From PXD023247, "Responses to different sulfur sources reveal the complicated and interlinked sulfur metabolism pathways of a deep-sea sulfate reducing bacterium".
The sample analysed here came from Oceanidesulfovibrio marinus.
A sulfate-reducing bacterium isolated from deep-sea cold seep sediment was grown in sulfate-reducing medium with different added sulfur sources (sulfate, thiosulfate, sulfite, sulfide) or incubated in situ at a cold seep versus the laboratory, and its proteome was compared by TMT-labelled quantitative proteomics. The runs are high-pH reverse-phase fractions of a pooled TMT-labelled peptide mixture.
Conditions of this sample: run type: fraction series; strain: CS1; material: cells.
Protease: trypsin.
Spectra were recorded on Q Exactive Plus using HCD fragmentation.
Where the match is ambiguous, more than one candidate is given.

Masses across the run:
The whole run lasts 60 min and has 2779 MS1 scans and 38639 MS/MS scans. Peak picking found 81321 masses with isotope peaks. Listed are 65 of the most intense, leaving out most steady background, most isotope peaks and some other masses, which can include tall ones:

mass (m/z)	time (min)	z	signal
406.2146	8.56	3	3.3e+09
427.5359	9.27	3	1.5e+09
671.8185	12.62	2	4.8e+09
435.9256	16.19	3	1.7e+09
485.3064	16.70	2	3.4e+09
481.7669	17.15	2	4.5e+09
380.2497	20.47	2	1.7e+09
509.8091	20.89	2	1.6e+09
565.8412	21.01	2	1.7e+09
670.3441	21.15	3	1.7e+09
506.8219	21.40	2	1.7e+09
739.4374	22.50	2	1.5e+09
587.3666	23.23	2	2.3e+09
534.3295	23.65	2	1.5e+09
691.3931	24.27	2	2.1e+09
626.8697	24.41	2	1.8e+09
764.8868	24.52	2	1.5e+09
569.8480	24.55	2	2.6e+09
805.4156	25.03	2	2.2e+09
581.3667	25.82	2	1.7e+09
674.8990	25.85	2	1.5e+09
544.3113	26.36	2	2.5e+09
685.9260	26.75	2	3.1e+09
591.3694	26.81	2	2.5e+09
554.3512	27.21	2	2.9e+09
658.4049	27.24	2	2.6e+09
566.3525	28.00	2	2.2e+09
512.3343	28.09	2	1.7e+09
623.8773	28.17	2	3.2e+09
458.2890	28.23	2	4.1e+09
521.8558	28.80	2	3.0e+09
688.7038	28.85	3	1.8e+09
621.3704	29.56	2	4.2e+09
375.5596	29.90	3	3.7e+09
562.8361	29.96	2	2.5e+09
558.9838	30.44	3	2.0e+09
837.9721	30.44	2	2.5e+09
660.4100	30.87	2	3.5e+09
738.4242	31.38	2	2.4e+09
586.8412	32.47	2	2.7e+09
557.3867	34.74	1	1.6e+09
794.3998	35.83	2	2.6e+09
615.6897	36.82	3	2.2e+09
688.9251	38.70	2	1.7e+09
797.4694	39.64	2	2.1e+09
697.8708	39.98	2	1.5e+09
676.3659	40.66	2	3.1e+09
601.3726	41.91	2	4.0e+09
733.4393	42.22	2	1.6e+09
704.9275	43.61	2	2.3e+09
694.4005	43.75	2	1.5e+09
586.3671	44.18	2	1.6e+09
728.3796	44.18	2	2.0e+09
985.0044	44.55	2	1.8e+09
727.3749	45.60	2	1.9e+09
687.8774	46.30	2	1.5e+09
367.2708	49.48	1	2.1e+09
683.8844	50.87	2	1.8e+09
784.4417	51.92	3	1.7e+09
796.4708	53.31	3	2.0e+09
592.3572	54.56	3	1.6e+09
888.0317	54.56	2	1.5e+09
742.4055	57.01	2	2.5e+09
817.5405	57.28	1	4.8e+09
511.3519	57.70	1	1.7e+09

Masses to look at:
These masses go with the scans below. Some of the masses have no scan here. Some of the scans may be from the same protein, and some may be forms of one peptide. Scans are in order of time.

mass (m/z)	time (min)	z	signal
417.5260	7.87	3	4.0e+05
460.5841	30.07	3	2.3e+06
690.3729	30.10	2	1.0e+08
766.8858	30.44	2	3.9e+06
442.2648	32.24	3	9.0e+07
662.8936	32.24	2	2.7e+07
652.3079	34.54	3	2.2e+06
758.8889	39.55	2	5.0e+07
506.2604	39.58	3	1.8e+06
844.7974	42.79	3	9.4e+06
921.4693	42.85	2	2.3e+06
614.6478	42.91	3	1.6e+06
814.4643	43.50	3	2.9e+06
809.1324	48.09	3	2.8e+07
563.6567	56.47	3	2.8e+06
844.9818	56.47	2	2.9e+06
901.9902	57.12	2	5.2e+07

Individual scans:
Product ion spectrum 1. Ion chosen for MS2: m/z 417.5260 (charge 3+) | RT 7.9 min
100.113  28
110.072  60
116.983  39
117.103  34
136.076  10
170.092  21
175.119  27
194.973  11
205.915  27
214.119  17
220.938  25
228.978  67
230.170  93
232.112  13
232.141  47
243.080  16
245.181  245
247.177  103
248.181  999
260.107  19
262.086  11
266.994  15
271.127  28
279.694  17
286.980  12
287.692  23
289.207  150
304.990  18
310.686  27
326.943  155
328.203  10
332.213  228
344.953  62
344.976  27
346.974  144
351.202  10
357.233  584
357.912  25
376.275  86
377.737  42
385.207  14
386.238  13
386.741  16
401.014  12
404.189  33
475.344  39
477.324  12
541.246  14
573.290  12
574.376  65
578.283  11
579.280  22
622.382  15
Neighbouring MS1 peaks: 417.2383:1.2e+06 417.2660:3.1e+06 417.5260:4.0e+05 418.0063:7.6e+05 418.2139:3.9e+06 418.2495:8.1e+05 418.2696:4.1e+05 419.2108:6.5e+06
Likeliest peptide: unassigned

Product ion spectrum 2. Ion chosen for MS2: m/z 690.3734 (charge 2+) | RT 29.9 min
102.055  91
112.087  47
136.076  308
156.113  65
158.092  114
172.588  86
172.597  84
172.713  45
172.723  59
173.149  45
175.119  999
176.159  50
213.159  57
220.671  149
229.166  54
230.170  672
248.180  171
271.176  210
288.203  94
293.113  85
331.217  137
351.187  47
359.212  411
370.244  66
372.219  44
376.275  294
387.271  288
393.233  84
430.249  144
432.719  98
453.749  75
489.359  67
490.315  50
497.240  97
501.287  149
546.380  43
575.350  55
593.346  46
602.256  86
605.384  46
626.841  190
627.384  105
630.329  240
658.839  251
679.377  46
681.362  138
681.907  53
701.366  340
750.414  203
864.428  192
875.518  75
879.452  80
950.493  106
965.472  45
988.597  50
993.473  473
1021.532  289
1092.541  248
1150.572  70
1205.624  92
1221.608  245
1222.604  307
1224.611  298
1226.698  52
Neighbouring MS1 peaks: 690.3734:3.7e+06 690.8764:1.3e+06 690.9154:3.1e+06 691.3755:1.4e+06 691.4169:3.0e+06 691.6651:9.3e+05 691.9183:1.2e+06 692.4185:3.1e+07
Likeliest peptide: (tmt)-EAAEAYEVLR (firm)
Source protein: Chaperone protein DnaJ (dnaJ, A0ABX6NNV1)
Assigned peaks:
immonium E: 102.06
immonium R-NH3: 112.09
immonium Y: 136.08
y(1)-NH3: 158.09
y(1): 175.12
int VL: 213.16
intact tag: 230.17
y(2)-NH3: 271.18
y(2): 288.20
int YE: 293.11
a(1): 331.22
b(1): 359.21
y(3)-NH3: 370.24
y(3): 387.27
b(2): 430.25
b(3): 501.29
b(4): 630.33
y(5): 679.38
precursor-H2O²⁺: 681.36
b(5): 701.37
y(6): 750.41
b(6): 864.43
y(7): 879.45
y(8): 950.49
a(7): 965.47
b(7): 993.47
y(9): 1021.53
b(8): 1092.54
b(9): 1205.62

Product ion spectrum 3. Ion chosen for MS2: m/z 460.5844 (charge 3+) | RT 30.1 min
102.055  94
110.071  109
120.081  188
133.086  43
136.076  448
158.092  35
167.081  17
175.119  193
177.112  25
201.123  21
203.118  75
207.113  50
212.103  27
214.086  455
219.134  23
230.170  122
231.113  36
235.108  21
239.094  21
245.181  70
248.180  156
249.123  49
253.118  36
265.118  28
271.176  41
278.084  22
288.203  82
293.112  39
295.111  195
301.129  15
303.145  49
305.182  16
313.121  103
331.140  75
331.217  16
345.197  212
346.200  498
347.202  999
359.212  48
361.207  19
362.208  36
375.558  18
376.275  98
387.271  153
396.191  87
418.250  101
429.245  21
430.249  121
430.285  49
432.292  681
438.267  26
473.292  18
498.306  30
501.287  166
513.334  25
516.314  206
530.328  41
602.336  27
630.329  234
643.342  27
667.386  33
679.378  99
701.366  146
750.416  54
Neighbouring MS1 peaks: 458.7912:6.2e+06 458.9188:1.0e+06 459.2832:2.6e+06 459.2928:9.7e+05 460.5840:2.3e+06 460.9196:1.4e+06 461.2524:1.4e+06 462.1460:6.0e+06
The same neutral mass as scan 2, at another charge and at about the same time. The peaks in common include that scan's b(3), b(4), b(5), y(1), y(2), y(3), y(5) and y(6).
Likeliest peptide: (tmt)-EAAEAYEVLR (firm)
Source protein: Chaperone protein DnaJ (dnaJ, A0ABX6NNV1)
Assigned peaks:
immonium E: 102.06
immonium Y: 136.08
y(1)-NH3: 158.09
y(1): 175.12
intact tag: 230.17
y(2)-NH3: 271.18
y(2): 288.20
a(1): 331.22
b(1): 359.21
y(3): 387.27
b(2): 430.25
a(3): 473.29
y(4)-H2O: 498.31
b(3): 501.29
y(4): 516.31
a(4): 602.34
b(4): 630.33
y(5): 679.38
b(5): 701.37
y(6): 750.42

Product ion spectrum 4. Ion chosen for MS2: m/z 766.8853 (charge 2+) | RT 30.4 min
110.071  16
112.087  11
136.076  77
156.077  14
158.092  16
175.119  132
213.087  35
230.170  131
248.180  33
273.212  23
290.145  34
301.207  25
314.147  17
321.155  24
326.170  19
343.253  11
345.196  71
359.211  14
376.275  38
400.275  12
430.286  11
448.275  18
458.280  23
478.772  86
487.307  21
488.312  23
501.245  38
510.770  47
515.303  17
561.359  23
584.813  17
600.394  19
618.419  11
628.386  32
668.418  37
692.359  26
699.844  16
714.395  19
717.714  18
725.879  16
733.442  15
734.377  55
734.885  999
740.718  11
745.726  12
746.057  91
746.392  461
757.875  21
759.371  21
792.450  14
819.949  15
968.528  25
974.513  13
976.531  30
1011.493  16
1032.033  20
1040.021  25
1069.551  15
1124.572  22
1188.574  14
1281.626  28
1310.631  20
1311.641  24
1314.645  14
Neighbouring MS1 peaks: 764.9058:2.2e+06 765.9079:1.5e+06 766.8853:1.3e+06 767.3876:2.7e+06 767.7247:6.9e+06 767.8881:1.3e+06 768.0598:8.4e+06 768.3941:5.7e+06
Likeliest peptide: (tmt)-DLGLM(ox)QEYYR (firm)
Source protein: 23S rRNA (Uracil(1939)-C(5))-methyltransferase RlmD (rlmD, A0ABX6NH68)
Assigned peaks:
immonium R-NH3: 112.09
immonium Y: 136.08
y(1)-NH3: 158.09
y(1): 175.12
intact tag: 230.17
y(2)-NH3: 321.16
b(1): 345.20
a(2): 430.29
b(2): 458.28
a(3): 487.31
y(3): 501.25
b(3): 515.30
a(4): 600.39
b(4): 628.39
precursor-CH4SO²⁺: 734.89
precursor-H2O²⁺: 757.88
b(7)-CH4SO: 968.53
y(8)-CH4SO: 1011.49
y(9)-CH4SO: 1124.57
y(9): 1188.57
Likely also present: (tmt)-AFISSGYNPDK(tmt)PM(ox)EDR, 3+, precursor 767.73. Ions: y(2) 290.15, b(2) 448.28, b(3) 561.36, b(6) 792.45, b(8) 1069.55, b(10) 1281.63

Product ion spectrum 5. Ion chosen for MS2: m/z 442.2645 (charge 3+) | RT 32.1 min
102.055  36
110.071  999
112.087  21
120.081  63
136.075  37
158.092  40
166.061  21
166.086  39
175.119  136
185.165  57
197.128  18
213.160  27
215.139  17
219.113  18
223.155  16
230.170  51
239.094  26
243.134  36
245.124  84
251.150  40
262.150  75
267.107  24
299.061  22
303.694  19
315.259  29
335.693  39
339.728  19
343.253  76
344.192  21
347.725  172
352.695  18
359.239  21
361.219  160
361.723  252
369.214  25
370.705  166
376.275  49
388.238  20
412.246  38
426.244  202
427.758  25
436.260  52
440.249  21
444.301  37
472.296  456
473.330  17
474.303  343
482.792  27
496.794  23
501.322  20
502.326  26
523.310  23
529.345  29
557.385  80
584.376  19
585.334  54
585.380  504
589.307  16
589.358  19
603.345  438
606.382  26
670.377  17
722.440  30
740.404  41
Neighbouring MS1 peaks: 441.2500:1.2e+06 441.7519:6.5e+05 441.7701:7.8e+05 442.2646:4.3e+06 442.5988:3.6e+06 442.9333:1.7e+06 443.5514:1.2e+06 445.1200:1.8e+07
Likeliest peptide: (tmt)-IELHELVSR (firm)
Source protein: SnoaL-like domain-containing protein (E8L03_19715, A0ABX6NK71)
Assigned peaks:
immonium E: 102.06
immonium H: 110.07
immonium R-NH3: 112.09
y(1)-NH3: 158.09
y(1): 175.12
int LV-CO: 185.17
int LV: 213.16
int EL-CO: 215.14
int LH-CO: 223.16
intact tag: 230.17
int EL: 243.13
y(2)-NH3: 245.12
int LH: 251.15
y(2): 262.15
int HE: 267.11
a(1): 315.26
b(1): 343.25
y(3)-NH3: 344.19
y(3): 361.22
b(4)²⁺: 361.72
y(6)²⁺: 370.71
b(5)²⁺: 426.24
precursor-H2O³⁺: 436.26
a(2): 444.30
b(2): 472.30
y(4): 474.30
b(7)-H2O²⁺: 523.31
a(3): 557.39
y(5)-H2O: 585.33
b(3): 585.38
y(5): 603.35
b(4): 722.44
y(6): 740.40

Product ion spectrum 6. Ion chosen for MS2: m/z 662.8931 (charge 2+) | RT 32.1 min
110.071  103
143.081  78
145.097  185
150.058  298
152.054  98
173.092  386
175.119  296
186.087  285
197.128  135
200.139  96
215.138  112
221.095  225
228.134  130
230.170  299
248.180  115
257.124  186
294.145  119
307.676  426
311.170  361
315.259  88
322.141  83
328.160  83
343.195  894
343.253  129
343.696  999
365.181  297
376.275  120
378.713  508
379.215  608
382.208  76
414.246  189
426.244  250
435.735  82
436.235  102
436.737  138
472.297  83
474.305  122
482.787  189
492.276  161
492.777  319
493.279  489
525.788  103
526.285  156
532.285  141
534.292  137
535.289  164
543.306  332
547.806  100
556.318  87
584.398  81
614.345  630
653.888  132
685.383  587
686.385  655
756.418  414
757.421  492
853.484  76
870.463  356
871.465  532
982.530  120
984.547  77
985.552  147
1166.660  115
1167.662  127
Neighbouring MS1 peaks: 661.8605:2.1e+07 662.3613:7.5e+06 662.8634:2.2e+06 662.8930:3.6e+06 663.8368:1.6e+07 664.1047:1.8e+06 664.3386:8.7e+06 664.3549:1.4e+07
The same neutral mass as scan 5, at another charge and at about the same time. Shared peaks include scan 5's b(1), b(2), b(5)²⁺, y(1) and y(4).
Likeliest peptide: (tmt)-IELHELVSR (good)
Source protein: SnoaL-like domain-containing protein (E8L03_19715, A0ABX6NK71)
Assigned peaks:
immonium H: 110.07
y(1): 175.12
intact tag: 230.17
a(1): 315.26
b(1): 343.25
b(5)²⁺: 426.24
b(2): 472.30
y(4): 474.31
b(6)²⁺: 482.79
precursor-H2O²⁺: 653.89
y(7): 853.48
y(8): 982.53

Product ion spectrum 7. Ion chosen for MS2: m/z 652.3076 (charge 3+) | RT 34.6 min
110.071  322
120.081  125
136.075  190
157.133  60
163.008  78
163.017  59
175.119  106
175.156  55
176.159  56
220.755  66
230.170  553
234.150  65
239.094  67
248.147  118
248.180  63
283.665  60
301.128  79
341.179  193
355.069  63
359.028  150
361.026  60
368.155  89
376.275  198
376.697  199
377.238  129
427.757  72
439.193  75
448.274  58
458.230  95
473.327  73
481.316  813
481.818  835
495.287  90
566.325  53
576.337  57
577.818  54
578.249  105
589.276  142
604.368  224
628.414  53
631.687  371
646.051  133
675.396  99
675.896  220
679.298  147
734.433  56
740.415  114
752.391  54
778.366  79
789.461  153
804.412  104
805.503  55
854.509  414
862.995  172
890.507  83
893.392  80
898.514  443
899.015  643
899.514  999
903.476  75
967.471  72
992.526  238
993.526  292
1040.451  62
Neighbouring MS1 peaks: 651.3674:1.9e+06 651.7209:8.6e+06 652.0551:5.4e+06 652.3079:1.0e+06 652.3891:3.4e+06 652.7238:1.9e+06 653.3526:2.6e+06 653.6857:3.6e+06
Likeliest peptide: (tmt)-QHAN(deam)AYFDVTGWC(cam)R (firm)
Source protein: SnoaL-like domain-containing protein (E8L03_19715, A0ABX6NK71)
Assigned peaks:
immonium H: 110.07
immonium F: 120.08
immonium Y: 136.08
y(1): 175.12
intact tag: 230.17
b(2)²⁺: 248.15
b(3)²⁺: 283.67
b(4)²⁺: 341.18
b(5)²⁺: 376.70
b(6)²⁺: 458.23
b(2): 495.29
b(3): 566.33
y(4): 578.25
b(8)²⁺: 589.28
y(5): 679.30
b(5): 752.39
y(6): 778.37
y(7): 893.39
y(8): 1040.45

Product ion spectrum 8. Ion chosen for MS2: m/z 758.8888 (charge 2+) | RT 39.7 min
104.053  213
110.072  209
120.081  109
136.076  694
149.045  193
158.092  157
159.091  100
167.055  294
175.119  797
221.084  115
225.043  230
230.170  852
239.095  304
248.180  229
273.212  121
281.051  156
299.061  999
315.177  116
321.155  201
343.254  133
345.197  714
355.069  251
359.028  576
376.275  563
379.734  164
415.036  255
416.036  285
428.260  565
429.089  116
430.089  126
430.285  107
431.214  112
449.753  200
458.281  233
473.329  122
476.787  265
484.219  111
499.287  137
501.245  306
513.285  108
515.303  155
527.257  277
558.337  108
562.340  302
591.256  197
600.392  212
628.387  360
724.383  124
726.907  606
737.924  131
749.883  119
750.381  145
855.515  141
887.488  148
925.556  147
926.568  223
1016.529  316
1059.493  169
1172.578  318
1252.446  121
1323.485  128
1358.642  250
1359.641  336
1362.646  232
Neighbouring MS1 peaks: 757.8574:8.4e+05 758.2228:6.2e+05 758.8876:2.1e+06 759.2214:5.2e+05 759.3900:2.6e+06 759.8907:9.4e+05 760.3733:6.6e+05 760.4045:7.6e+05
Compared with scan 4, the neutral mass is about 15.99 Da lighter. The peaks in common include that scan's b(1), b(2), b(3), b(4), y(1) and y(3). Moved by the same mass: that scan's y(9) to 1172.58.
Likeliest peptide: (tmt)-DLGLMQEYYR (firm)
Source protein: 23S rRNA (Uracil(1939)-C(5))-methyltransferase RlmD (rlmD, A0ABX6NH68)
Assigned peaks:
immonium M: 104.05
immonium Y: 136.08
y(1)-NH3: 158.09
y(1): 175.12
intact tag: 230.17
y(2)-NH3: 321.16
b(1): 345.20
a(2): 430.29
b(2): 458.28
y(3)-NH3: 484.22
y(3): 501.25
b(3): 515.30
a(4): 600.39
b(4): 628.39
precursor-H2O²⁺: 749.88
precursor-NH3²⁺: 750.38
b(6): 887.49
b(7): 1016.53
y(8): 1059.49
y(9): 1172.58

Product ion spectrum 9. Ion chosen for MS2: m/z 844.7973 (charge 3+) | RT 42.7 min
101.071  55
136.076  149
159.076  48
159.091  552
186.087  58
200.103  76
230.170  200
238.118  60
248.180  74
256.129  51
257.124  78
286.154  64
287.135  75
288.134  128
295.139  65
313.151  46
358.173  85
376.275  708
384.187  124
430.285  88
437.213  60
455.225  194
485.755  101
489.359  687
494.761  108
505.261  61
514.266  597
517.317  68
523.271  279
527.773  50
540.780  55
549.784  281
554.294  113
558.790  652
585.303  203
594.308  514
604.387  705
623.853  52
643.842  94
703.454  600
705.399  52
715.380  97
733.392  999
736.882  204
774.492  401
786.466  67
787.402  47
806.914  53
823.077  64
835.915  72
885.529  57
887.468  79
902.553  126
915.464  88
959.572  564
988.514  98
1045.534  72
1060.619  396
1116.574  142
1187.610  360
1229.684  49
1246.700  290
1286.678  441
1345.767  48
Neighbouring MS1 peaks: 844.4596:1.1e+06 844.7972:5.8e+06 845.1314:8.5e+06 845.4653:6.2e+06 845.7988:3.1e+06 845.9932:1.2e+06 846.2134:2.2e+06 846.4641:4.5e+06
Likeliest peptide: (tmt)-TVSSEPGTGAAVWTGQAVDLK(tmt) (firm)
Source protein: Molybdopterin oxidoreductase (DQK91_01690, A0A6P1ZMU5)
Assigned peaks:
immonium Q: 101.07
int GT: 159.08
immonium W: 159.09
int GQ: 186.09
int QA: 200.10
intact tag: 230.17
int PGT-H2O: 238.12
int PGT: 256.13
int GQA: 257.12
int VW: 286.15
int TGQ: 287.14
int WT: 288.13
int PGTG: 313.15
int TGQA: 358.17
y(1): 376.28
int PGTGA: 384.19
b(2): 430.29
int PGTGAA: 455.23
y(2): 489.36
b(3): 517.32
y(3): 604.39
y(9)²⁺: 623.85
y(4): 703.45
a(5): 705.40
b(5)-H2O: 715.38
b(5): 733.39
y(5): 774.49
y(6)-NH3: 885.53
b(7): 887.47
y(6): 902.55
y(7): 959.57
b(8): 988.51
b(9): 1045.53
y(8): 1060.62
b(10): 1116.57
b(11): 1187.61
y(9): 1246.70
b(12): 1286.68
y(10): 1345.77

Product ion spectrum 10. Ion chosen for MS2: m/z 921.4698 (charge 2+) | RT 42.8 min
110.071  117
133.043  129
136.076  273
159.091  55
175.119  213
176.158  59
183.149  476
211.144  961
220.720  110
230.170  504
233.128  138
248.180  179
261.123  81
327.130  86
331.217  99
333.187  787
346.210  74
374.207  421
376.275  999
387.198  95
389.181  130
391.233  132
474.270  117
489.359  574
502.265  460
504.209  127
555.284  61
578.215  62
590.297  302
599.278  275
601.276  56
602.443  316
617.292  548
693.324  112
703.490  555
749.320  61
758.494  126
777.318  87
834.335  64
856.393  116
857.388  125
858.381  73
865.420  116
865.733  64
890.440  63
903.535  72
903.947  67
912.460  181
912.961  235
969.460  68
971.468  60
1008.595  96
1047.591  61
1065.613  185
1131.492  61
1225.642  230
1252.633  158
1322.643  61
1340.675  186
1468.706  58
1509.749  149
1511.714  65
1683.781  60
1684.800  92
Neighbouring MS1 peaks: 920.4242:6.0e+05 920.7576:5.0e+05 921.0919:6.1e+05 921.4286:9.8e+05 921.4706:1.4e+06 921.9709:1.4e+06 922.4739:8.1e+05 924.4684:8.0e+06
Likeliest peptide: (tmt)-TGSDGSVGIMFIDGTR (good)
Source protein: FecR protein domain-containing protein (DQK91_17505, A0A6P1ZER1)
Assigned peaks:
y(1): 175.12
intact tag: 230.17
b(1): 331.22
y(3): 333.19
b(4): 590.30
b(8): 890.44
precursor-H2O²⁺: 912.46
precursor-H2O²⁺ M+1: 912.96
y(12): 1252.63
b(13): 1509.75
y(15): 1511.71

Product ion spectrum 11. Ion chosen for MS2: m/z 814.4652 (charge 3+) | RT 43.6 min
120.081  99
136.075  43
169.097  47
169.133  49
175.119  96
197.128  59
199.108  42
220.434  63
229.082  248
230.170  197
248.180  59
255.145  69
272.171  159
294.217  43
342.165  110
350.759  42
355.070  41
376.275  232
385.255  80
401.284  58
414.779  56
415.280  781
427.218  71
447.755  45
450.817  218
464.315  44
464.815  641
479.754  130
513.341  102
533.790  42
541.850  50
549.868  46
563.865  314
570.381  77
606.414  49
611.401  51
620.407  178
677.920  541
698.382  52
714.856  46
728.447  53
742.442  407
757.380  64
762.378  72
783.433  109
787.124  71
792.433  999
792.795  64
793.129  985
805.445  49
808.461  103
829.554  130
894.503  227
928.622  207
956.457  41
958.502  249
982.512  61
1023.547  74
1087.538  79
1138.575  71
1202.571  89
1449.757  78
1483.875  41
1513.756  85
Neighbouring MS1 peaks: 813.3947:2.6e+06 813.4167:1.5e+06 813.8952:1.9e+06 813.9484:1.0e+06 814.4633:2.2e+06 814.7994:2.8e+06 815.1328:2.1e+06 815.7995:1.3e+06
Likeliest peptide: (tmt)-K(tmt)IEVPTLDEPVTM(ox)EIPR (firm)
Source protein: Chaperone protein DnaJ (dnaJ, A0ABX6NNV1)
Assigned peaks:
int VP-CO: 169.13
y(1): 175.12
int VP: 197.13
int PT: 199.11
intact tag: 230.17
y(2)-NH3: 255.15
y(2): 272.17
b(1)²⁺: 294.22
b(2)²⁺: 350.76
y(3): 385.26
b(3)²⁺: 415.28
int EVPT: 427.22
y(8)-CH4SO²⁺: 447.76
b(4)²⁺: 464.82
y(8)²⁺: 479.75
b(5)²⁺: 513.34
b(6)²⁺: 563.87
b(7)-H2O²⁺: 611.40
b(7)²⁺: 620.41
b(8)²⁺: 677.92
y(6)-CH4SO: 698.38
b(9)²⁺: 742.44
y(13)²⁺: 757.38
y(6): 762.38
precursor-CH4SO³⁺: 793.13
precursor-H2O³⁺: 808.46
b(3): 829.55
y(8)-CH4SO: 894.50
b(4): 928.62
y(8): 958.50
y(9)-CH4SO: 1023.55
y(9): 1087.54
y(10)-CH4SO: 1138.58
y(10): 1202.57
y(13)-CH4SO: 1449.76
b(9): 1483.88
y(13): 1513.76

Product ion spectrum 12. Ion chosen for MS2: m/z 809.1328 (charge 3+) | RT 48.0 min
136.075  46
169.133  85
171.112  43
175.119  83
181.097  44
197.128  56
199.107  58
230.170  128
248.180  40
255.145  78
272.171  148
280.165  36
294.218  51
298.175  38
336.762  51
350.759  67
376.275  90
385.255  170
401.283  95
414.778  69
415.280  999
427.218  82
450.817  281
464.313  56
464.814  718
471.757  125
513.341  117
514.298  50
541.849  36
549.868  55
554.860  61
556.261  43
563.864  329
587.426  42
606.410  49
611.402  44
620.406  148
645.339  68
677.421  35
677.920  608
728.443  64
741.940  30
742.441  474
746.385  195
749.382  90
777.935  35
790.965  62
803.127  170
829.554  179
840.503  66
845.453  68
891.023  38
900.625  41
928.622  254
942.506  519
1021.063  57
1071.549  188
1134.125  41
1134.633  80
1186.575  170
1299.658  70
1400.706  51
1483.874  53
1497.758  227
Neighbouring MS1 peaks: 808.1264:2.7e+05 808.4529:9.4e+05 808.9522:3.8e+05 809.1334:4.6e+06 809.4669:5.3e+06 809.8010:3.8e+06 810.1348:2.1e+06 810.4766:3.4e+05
Against scan 11, this peptide measures about 16.00 Da lighter. The peaks in common include scan 11's b(6)²⁺, b(7)²⁺, b(8)²⁺, b(9), b(9)²⁺, y(1), y(2) and y(3). Moved by the same mass, divided by the ion's charge: scan 11's y(6) to 746.39, y(8) to 942.51, y(8)²⁺ to 471.76, y(9) to 1071.55, y(10) to 1186.58.
Likeliest peptide: (tmt)-K(tmt)IEVPTLDEPVTMEIPR (firm)
Source protein: Chaperone protein DnaJ (dnaJ, A0ABX6NNV1)
Assigned peaks:
int VP-CO: 169.13
int PT-CO: 171.11
y(1): 175.12
int PT-H2O: 181.10
int VP: 197.13
int PT: 199.11
intact tag: 230.17
y(2)-NH3: 255.15
y(2): 272.17
int VPT-H2O: 280.17
b(1)²⁺: 294.22
int VPT: 298.18
b(2)²⁺: 350.76
y(3): 385.26
b(3)²⁺: 415.28
int EVPT: 427.22
b(4)²⁺: 464.81
y(8)²⁺: 471.76
b(5)²⁺: 513.34
y(4): 514.30
b(6)-H2O²⁺: 554.86
int PTLDE: 556.26
b(6)²⁺: 563.86
b(1): 587.43
b(7)-H2O²⁺: 611.40
b(7)²⁺: 620.41
y(5): 645.34
b(8)²⁺: 677.92
b(9)²⁺: 742.44
y(6): 746.39
y(13)²⁺: 749.38
b(10)²⁺: 790.97
precursor-H2O³⁺: 803.13
b(3): 829.55
b(11)²⁺: 840.50
y(7): 845.45
b(12)²⁺: 891.02
a(4): 900.63
b(4): 928.62
y(8): 942.51
b(14)²⁺: 1021.06
y(9): 1071.55
y(10): 1186.58
y(11): 1299.66
y(12): 1400.71
b(9): 1483.87
y(13): 1497.76

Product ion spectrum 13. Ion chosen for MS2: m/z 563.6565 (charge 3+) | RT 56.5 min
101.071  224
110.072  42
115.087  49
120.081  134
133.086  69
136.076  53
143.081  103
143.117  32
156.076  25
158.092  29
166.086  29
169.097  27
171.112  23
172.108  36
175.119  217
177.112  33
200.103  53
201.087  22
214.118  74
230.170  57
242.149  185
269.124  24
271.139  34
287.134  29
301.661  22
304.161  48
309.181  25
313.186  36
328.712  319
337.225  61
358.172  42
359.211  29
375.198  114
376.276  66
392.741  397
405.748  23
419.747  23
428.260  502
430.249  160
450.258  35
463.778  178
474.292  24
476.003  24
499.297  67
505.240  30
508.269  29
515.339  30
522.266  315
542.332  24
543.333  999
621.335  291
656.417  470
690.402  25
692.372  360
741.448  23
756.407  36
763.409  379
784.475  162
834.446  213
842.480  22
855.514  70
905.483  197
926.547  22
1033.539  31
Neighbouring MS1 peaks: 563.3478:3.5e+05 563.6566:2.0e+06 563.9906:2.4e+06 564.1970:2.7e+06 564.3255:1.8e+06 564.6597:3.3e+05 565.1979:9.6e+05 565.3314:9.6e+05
Likeliest peptide: (tmt)-EAIIQAAAAVFAER (firm)
Source protein: TetR/AcrR family transcriptional regulator (E8L03_18700, A0ABX6NJS4)
Assigned peaks:
immonium Q: 101.07
int AA-CO: 115.09
immonium F: 120.08
int AA: 143.08
int AV-CO: 143.12
y(1)-NH3: 158.09
int AV: 171.11
int QA-CO: 172.11
y(1): 175.12
int QA: 200.10
int AE: 201.09
int AAA: 214.12
intact tag: 230.17
int IQ: 242.15
int QAA: 271.14
y(2)-NH3: 287.13
y(2): 304.16
int IQA: 313.19
y(3)-NH3: 358.17
b(1): 359.21
y(3): 375.20
b(2): 430.25
y(4)-NH3: 505.24
y(10)-H2O²⁺: 508.27
a(3): 515.34
y(4): 522.27
b(3): 543.33
y(5): 621.34
b(4): 656.42
y(6): 692.37
y(7): 763.41
b(5): 784.48
y(8): 834.45
b(6): 855.51
y(9): 905.48
b(7): 926.55
y(10): 1033.54

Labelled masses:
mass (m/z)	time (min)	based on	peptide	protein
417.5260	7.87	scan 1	unassigned	-
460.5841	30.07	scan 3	(tmt)-EAAEAYEVLR	dnaJ
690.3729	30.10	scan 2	(tmt)-EAAEAYEVLR	dnaJ
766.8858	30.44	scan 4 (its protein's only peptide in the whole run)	(tmt)-DLGLM(ox)QEYYR	rlmD (rests on one peptide)
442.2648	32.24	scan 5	(tmt)-IELHELVSR	SnoaL-like domain-containing protein (A0ABX6NK71)
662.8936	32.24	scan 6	(tmt)-IELHELVSR	SnoaL-like domain-containing protein (A0ABX6NK71)
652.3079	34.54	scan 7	(tmt)-QHAN(deam)AYFDVTGWC(cam)R	SnoaL-like domain-containing protein (A0ABX6NK71)
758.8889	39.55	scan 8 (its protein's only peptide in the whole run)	(tmt)-DLGLMQEYYR	rlmD (rests on one peptide)
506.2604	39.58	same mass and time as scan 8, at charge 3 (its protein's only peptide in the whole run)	(tmt)-DLGLMQEYYR	rlmD (rests on one peptide)
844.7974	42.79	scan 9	(tmt)-TVSSEPGTGAAVWTGQAVDLK(tmt)	Molybdopterin oxidoreductase (A0A6P1ZMU5)
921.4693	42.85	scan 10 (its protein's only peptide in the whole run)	(tmt)-TGSDGSVGIMFIDGTR	FecR protein domain-containing protein (A0A6P1ZER1) (rests on one peptide)
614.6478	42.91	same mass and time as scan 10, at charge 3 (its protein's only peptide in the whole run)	(tmt)-TGSDGSVGIMFIDGTR	FecR protein domain-containing protein (A0A6P1ZER1) (rests on one peptide)
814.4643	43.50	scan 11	(tmt)-K(tmt)IEVPTLDEPVTM(ox)EIPR	dnaJ
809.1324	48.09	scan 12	(tmt)-K(tmt)IEVPTLDEPVTMEIPR	dnaJ
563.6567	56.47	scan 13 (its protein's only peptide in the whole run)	(tmt)-EAIIQAAAAVFAER	TetR/AcrR family transcriptional regulator (A0ABX6NJS4) (rests on one peptide)
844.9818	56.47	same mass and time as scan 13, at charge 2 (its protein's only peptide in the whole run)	(tmt)-EAIIQAAAAVFAER	TetR/AcrR family transcriptional regulator (A0ABX6NJS4) (rests on one peptide)
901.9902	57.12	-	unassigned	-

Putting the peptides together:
- Scans 2, 3, 11 and 12: 2 peptides of Chaperone protein DnaJ (dnaJ, A0ABX6NNV1). These scans cover residues 50-59 and 285-301 of its 377 residues.
- Scans 5, 6 and 7: 2 peptides of SnoaL-like domain-containing protein (E8L03_19715, A0ABX6NK71). These scans cover residues 26-34 and 84-97 of its 154 residues.